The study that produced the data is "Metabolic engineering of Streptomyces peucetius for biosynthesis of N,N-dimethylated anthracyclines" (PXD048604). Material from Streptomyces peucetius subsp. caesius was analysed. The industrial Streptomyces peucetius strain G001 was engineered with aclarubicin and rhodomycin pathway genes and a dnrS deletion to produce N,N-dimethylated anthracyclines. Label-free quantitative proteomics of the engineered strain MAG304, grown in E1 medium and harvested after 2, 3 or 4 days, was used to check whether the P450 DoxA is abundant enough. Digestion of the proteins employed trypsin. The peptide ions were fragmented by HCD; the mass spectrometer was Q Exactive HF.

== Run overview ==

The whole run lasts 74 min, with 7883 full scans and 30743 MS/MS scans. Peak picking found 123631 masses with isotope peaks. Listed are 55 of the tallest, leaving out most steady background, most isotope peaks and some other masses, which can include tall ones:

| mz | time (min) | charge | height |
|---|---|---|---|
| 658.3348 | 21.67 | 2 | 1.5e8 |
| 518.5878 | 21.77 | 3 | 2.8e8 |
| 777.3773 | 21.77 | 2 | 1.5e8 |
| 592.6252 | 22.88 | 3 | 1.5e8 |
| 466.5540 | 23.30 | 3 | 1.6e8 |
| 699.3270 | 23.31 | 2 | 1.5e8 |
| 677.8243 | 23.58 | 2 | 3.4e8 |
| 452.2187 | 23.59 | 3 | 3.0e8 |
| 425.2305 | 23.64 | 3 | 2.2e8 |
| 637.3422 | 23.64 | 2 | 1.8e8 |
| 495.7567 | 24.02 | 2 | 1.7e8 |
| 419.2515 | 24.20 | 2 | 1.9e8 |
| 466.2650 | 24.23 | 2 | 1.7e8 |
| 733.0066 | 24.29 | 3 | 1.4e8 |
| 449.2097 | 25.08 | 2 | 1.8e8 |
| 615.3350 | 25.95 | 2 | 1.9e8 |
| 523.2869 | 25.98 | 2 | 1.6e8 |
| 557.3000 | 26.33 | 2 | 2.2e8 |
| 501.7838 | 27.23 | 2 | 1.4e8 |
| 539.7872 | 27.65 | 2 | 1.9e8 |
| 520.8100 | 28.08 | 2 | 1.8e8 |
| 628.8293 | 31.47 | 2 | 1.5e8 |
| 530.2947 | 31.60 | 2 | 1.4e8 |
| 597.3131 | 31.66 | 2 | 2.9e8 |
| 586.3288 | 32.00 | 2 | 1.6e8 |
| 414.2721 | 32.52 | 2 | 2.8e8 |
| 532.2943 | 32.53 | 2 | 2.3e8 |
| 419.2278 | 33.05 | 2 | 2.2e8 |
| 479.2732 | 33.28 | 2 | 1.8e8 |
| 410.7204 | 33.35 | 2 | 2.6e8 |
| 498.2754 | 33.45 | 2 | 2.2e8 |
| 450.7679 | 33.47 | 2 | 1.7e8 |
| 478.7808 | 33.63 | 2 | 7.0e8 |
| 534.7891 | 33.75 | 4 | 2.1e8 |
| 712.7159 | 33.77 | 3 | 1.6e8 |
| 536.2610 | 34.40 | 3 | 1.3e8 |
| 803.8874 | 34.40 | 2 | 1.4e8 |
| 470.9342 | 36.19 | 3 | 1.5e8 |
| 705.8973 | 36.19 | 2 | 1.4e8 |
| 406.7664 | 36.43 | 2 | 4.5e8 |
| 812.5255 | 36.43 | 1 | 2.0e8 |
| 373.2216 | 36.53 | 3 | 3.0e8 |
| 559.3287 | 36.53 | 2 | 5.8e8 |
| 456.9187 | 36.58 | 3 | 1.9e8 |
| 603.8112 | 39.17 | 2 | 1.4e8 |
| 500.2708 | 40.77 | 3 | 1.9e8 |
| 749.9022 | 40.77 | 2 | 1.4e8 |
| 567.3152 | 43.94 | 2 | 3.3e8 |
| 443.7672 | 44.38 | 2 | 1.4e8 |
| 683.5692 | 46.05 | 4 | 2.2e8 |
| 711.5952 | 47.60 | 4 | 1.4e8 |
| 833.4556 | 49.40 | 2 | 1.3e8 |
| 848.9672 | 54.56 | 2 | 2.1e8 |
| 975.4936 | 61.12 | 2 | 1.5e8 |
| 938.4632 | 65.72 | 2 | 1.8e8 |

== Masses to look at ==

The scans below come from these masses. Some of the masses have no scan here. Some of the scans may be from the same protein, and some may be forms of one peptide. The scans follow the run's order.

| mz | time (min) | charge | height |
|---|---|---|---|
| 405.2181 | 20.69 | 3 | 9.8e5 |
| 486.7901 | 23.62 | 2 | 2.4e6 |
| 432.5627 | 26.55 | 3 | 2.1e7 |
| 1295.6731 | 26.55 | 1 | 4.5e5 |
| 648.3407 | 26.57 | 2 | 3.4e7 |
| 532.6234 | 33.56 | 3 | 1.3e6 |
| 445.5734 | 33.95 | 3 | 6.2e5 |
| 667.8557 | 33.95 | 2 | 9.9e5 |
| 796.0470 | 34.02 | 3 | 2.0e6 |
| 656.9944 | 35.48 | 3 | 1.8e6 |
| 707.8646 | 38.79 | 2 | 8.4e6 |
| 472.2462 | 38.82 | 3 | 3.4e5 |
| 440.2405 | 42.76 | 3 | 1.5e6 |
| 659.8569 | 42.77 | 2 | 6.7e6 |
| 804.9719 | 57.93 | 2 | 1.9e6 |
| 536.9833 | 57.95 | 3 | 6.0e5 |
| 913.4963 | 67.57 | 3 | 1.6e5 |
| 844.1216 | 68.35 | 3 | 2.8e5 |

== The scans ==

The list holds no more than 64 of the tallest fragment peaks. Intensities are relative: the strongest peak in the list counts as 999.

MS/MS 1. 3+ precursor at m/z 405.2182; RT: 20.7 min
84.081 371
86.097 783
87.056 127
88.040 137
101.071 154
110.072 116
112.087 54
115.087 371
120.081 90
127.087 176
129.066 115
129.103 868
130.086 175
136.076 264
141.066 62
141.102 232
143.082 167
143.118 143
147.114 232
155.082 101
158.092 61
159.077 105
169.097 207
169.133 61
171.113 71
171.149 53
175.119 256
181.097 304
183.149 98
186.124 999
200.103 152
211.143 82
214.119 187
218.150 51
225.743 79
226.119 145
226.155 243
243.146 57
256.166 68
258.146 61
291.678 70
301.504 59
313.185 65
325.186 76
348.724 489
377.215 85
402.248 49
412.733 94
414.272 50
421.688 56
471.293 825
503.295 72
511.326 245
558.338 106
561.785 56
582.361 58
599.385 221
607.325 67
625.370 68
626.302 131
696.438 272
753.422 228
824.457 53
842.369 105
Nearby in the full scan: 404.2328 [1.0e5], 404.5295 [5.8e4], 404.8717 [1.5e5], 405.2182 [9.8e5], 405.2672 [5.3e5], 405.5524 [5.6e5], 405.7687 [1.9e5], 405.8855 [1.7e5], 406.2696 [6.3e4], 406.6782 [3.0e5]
Leading candidate: unassigned

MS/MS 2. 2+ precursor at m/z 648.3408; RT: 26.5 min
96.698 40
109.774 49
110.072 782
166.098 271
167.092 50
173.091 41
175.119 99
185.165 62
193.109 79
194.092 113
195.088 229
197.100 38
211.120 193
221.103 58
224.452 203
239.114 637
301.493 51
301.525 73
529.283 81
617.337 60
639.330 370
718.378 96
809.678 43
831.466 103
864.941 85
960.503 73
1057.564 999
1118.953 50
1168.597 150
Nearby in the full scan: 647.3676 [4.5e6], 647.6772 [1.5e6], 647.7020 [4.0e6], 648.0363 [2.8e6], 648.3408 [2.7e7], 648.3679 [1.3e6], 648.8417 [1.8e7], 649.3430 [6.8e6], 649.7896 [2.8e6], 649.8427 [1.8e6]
Leading candidate: HTPELTQNLSR
Match probability: 99%
Annotated peaks:
mz,ion
175.119,y1
617.337,y5
718.378,y6
831.466,y7
960.503,y8
1057.564,y9
529.283,y9(2+)
239.114,b2
221.103,b2-H2O
211.120,a2
639.330,parent-H2O(2+)
110.072,Imm-H

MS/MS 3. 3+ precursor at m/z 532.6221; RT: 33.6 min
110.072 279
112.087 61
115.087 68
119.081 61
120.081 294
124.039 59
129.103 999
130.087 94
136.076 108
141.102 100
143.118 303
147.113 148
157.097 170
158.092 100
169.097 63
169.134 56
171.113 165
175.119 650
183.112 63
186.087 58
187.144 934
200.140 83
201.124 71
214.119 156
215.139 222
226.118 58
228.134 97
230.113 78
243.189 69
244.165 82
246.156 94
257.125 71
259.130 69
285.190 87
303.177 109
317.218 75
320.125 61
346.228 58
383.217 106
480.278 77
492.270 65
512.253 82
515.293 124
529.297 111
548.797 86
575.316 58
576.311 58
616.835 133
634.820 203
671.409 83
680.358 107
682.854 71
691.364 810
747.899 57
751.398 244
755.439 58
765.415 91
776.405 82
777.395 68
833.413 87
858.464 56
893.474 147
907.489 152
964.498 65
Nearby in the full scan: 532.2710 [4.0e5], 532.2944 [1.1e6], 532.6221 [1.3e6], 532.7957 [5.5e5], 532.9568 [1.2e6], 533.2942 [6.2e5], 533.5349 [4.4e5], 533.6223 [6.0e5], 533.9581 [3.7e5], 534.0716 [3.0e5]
Leading candidate: TLLGDRVTEVEAHR
Match probability: 99%
Annotated peaks:
mz,ion
175.119,y1
383.217,y3
512.253,y4
548.797,y9(2+)
634.820,y11(2+)
691.364,y12(2+)
747.899,y13(2+)
215.139,b2
755.439,b7
158.092,y1-NH3
682.854,y12-NH3(2+)
187.144,a2
110.072,Imm-H
112.087,Imm-R-NH3

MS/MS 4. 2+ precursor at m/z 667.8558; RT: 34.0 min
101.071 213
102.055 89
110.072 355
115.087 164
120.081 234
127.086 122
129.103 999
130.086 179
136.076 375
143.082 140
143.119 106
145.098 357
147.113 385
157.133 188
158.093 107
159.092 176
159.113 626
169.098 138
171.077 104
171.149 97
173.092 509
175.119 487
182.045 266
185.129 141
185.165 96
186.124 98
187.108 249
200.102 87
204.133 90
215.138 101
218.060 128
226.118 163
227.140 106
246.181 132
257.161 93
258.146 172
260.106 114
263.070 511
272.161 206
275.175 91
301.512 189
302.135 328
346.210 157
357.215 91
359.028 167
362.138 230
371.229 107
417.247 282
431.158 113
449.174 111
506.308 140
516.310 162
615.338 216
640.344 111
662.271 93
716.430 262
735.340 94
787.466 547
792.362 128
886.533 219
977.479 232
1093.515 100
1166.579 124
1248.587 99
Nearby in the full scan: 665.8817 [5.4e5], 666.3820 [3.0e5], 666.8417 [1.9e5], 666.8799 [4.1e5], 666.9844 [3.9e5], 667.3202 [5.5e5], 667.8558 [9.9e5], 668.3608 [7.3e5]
Leading candidate: SVDM(ox)VATVVAAQK
Match probability: 99%
Annotated peaks:
mz,ion
147.113,y1
275.175,y2
346.210,y3
417.247,y4
516.310,y5
716.430,y7
787.466,y8
886.533,y9
187.108,b2
302.135,b3
449.174,b4
129.103,y1-H2O
130.086,y1-NH3
257.161,y2-H2O
258.146,y2-NH3
615.338,y12-H2O(2+)
169.098,b2-H2O
431.158,b4-H2O
159.113,a2
272.161,internal-VAT
362.138,internal-VDM(ox)
371.229,internal-VATV
101.071,Imm-Q

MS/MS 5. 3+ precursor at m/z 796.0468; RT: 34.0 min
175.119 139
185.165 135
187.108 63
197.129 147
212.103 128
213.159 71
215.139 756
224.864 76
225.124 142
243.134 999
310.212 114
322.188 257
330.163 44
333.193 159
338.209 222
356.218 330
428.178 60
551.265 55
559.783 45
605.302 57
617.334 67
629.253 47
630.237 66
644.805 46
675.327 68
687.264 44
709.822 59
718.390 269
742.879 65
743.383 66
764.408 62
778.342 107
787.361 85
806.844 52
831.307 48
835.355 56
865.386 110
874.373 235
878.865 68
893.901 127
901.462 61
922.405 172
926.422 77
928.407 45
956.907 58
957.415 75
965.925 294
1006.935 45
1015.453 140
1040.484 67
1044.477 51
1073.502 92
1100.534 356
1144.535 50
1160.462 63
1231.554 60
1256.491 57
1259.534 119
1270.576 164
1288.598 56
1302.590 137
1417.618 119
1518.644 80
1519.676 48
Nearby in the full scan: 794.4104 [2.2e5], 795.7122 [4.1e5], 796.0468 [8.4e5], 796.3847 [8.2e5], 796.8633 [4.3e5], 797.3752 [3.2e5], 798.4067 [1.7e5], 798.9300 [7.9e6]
Leading candidate: ELIVSGGPNTDSDGPRDGKEADGV isolated at M+1
Match probability: 90%
Annotated peaks:
mz,ion
675.327,y7
1100.534,y11
1302.590,y13
1417.618,y14
865.386,y17(2+)
893.901,y18(2+)
922.405,y19(2+)
965.925,y20(2+)
1015.453,y21(2+)
243.134,b2
356.218,b3
956.907,y20-H2O(2+)
957.415,y20-NH3(2+)
1006.935,y21-NH3(2+)
225.124,b2-H2O
338.209,b3-H2O
215.139,a2
185.165,internal-IV-CO
187.108,internal-VS
212.103,internal-PN
213.159,internal-IV
428.178,internal-PNTD
630.237,internal-PNTDSD

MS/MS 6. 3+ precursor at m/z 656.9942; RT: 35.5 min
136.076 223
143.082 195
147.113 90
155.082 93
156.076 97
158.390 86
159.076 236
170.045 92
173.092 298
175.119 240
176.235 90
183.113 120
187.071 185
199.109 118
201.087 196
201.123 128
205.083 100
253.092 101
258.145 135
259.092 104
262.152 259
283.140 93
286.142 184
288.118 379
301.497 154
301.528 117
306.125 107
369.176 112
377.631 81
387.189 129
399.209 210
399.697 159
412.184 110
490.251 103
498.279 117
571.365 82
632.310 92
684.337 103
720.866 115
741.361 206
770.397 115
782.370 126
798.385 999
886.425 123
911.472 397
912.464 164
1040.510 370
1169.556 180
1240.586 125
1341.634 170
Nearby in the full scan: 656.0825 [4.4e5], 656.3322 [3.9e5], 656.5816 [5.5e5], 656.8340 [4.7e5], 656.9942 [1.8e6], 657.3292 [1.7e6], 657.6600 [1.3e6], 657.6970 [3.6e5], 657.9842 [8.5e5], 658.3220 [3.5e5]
Leading candidate: AATGEVVTAEELGGGEVHSR
Match probability: 99%
Source protein: Methylcrotonoyl-CoA carboxylase (OGH68_12645, A0ABY6I5I2)
Annotated peaks:
mz,ion
175.119,y1
262.152,y2
399.209,y3
498.279,y4
684.337,y6
741.361,y7
798.385,y8
399.697,y8(2+)
911.472,y9
1040.510,y10
1169.556,y11
1240.586,y12
1341.634,y13
720.866,y14(2+)
770.397,y15(2+)
143.082,b2
283.140,b4-H2O
412.184,b5-H2O
155.082,internal-AT-H2O
159.076,internal-TG
173.092,internal-AT
183.113,internal-VT-H2O
187.071,internal-GE
201.087,internal-AE
201.123,internal-VT
259.092,internal-EE
286.142,internal-GEV
288.118,internal-TGE
387.189,internal-TGEV

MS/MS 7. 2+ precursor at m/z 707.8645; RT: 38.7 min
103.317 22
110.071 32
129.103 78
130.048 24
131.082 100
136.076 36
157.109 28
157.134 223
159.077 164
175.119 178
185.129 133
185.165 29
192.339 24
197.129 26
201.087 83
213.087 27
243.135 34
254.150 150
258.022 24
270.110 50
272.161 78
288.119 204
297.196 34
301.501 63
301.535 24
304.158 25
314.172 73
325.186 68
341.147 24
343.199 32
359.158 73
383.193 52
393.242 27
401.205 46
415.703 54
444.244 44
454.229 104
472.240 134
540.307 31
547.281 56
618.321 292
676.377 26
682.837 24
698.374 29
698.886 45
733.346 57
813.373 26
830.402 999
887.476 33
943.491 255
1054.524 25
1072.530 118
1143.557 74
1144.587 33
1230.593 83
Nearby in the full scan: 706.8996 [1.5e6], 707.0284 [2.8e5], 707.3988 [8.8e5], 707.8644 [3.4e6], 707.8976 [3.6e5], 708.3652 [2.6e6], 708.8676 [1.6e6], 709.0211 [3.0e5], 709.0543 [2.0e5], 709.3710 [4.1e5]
Leading candidate: ALSAELPDASGVER
Match probability: 99%
Annotated peaks:
mz,ion
175.119,y1
304.158,y2
547.281,y5
618.321,y6
733.346,y7
830.402,y8
415.703,y8(2+)
943.491,y9
1072.530,y10
1143.557,y11
1230.593,y12
185.129,b2
272.161,b3
343.199,b4
472.240,b5
157.109,y1-H2O
813.373,y8-NH3
1054.524,y10-H2O
254.150,b3-H2O
325.186,b4-H2O
454.229,b5-H2O
157.134,a2
444.244,a5
131.082,internal-SA-CO
159.077,internal-SA
201.087,internal-AE
213.087,internal-PD
243.135,internal-EL
270.110,internal-SAE-H2O
288.119,internal-SAE
314.172,internal-AEL
401.205,internal-LSAE

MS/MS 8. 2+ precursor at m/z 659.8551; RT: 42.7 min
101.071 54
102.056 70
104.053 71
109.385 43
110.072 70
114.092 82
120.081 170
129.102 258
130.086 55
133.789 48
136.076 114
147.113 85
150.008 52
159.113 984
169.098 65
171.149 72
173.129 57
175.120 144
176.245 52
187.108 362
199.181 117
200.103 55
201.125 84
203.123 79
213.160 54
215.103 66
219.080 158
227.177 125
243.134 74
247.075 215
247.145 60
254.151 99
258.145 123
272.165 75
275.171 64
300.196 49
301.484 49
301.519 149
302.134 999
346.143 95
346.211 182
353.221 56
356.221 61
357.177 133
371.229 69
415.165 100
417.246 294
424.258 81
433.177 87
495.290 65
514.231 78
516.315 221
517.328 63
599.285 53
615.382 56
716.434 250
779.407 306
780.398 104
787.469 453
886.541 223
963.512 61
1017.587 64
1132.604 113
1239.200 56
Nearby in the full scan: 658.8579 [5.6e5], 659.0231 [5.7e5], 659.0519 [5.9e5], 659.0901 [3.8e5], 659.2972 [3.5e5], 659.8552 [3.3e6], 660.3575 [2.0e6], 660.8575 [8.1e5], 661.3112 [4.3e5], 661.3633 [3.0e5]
Compared with scan 4, this peptide measures about 16.00 Da lighter. Shared peaks include that scan's y1, y2, y3, y4, y5, y7, y8 and y9. Shifted by that mass: that scan's b4 to 433.177.
Leading candidate: SVDMVATVVAAQK
Match probability: 99%
Annotated peaks:
mz,ion
147.113,y1
275.171,y2
346.211,y3
417.246,y4
516.315,y5
615.382,y6
716.434,y7
787.469,y8
886.541,y9
1017.587,y10
1132.604,y11
187.108,b2
302.134,b3
433.177,b4
129.102,y1-H2O
130.086,y1-NH3
258.145,y2-NH3
169.098,b2-H2O
415.165,b4-H2O
514.231,b5-H2O
159.113,a2
173.129,internal-TV-CO
200.103,internal-AQ
201.125,internal-TV
215.103,internal-VD
219.080,internal-DM-CO
247.075,internal-DM
346.143,internal-VDM
371.229,internal-VATV
101.071,Imm-Q
104.053,Imm-M

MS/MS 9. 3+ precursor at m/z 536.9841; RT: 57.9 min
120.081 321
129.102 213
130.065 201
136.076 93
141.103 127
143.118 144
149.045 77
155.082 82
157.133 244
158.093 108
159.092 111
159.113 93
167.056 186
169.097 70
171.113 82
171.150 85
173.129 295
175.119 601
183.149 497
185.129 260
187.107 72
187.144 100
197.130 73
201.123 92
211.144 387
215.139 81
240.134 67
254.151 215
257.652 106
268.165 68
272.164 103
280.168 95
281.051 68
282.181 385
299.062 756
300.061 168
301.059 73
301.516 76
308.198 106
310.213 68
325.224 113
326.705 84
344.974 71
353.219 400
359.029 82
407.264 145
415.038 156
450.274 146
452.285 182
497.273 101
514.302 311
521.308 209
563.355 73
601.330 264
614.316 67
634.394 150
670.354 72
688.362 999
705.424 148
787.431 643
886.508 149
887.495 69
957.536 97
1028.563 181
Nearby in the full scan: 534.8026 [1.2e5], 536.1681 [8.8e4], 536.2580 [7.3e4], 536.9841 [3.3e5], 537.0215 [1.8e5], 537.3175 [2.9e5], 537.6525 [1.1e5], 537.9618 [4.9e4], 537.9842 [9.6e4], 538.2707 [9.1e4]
Leading candidate: LASVPIAAVVSSPLER
Match probability: 99%
Annotated peaks:
mz,ion
175.119,y1
514.302,y4
257.652,y4(2+)
601.330,y5
688.362,y6
787.431,y7
886.508,y8
957.536,y9
1028.563,y10
185.129,b2
272.164,b3
158.093,y1-NH3
497.273,y4-NH3
670.354,y6-H2O
254.151,b3-H2O
353.219,b4-H2O
450.274,b5-H2O
563.355,b6-H2O
634.394,b7-H2O
705.424,b8-H2O
157.133,a2
143.118,internal-AV-CO
159.113,internal-SV-CO
169.097,internal-SV-H2O
171.113,internal-AV
183.149,internal-PI-CO
187.107,internal-SV
197.130,internal-VP
211.144,internal-PI
282.181,internal-PIA
310.213,internal-VPI
452.285,internal-PIAAV

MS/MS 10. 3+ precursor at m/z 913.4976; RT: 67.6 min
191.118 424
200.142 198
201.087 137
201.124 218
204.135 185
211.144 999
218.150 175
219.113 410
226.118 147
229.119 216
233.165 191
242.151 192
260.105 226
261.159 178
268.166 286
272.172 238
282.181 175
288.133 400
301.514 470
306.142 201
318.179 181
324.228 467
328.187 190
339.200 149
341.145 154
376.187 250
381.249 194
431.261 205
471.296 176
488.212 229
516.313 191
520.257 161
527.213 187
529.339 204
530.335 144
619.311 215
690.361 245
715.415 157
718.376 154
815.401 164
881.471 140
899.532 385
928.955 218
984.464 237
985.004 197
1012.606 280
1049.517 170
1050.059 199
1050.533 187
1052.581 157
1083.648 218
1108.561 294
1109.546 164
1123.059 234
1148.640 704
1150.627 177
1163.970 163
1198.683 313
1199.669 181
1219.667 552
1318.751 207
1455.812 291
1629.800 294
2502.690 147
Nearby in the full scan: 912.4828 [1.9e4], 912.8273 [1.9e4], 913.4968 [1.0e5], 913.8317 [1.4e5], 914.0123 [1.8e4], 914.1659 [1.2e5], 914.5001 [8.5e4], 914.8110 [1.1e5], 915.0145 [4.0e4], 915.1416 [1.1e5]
Leading candidate: GIPLLFLQNISGFMVGKDYEAGGIAK
Match probability: 90%
Source protein: Methylcrotonoyl-CoA carboxylase (OGH68_12645, A0ABY6I5I2)
Annotated peaks:
mz,ion
218.150,y2
516.313,y6
1108.561,y11
1629.800,y16
815.401,y16(2+)
928.955,y18(2+)
1049.517,y20(2+)
1123.059,y21(2+)
268.166,b3
381.249,b4
201.124,y2-NH3
984.464,y19-NH3(2+)

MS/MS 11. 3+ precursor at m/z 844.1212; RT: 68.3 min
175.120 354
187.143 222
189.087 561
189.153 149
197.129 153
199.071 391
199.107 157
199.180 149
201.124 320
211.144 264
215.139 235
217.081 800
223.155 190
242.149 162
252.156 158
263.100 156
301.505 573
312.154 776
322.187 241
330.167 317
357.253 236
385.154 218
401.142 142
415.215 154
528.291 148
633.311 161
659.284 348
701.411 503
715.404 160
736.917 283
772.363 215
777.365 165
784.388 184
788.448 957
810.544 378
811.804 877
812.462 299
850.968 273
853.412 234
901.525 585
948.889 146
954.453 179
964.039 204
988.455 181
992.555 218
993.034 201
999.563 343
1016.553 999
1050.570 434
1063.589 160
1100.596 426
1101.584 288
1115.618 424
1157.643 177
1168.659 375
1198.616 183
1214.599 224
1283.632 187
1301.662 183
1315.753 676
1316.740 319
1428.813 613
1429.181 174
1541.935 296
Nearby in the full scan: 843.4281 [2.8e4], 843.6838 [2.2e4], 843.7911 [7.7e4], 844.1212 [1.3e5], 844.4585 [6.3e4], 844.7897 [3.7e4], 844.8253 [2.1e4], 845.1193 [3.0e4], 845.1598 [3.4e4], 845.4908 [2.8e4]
Leading candidate: DTLTDYAAHLLSLVDLSGMRPLK isolated at M+1
Match probability: 99%
Annotated peaks:
mz,ion
357.253,y3
701.411,y6
788.448,y7
901.525,y8
1016.553,y9
1115.618,y10
1315.753,y12
1428.813,y13
1541.935,y14
992.555,y18(2+)
1100.596,y20(2+)
217.081,b2
330.167,b3
988.455,b9
1214.599,b11
1301.662,b12
199.071,b2-H2O
312.154,b3-H2O
1283.632,b12-H2O
189.087,a2
187.143,internal-TL-CO
197.129,internal-TL-H2O
201.124,internal-LS
211.144,internal-PL
215.139,internal-TL
322.187,internal-AHL

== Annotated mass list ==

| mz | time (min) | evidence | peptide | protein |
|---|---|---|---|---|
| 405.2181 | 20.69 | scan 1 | unknown | - |
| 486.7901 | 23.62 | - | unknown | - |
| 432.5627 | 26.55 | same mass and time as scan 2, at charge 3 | HTPELTQNLSR | - |
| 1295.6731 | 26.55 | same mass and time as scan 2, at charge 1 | HTPELTQNLSR | - |
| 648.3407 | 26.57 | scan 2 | HTPELTQNLSR | - |
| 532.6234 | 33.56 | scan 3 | TLLGDRVTEVEAHR | - |
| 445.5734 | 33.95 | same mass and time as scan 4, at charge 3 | SVDM(ox)VATVVAAQK | - |
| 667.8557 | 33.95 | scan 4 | SVDM(ox)VATVVAAQK | - |
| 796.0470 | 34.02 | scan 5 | ELIVSGGPNTDSDGPRDGKEADGV isolated at M+1 | - |
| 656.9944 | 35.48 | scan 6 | AATGEVVTAEELGGGEVHSR | Methylcrotonoyl-CoA carboxylase (A0ABY6I5I2) |
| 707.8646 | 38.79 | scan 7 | ALSAELPDASGVER | - |
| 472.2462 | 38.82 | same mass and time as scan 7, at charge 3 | ALSAELPDASGVER | - |
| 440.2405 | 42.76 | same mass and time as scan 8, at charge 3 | SVDMVATVVAAQK | - |
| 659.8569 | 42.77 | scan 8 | SVDMVATVVAAQK | - |
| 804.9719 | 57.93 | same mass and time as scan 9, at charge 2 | LASVPIAAVVSSPLER | - |
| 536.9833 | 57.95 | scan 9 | LASVPIAAVVSSPLER | - |
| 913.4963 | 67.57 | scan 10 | GIPLLFLQNISGFMVGKDYEAGGIAK | Methylcrotonoyl-CoA carboxylase (A0ABY6I5I2) |
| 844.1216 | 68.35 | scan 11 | DTLTDYAAHLLSLVDLSGMRPLK isolated at M+1 | - |

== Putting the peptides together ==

- Scans 6 and 10: 2 peptides of Methylcrotonoyl-CoA carboxylase (OGH68_12645, A0ABY6I5I2). These scans cover residues 224-243 and 370-395 of its 538 residues.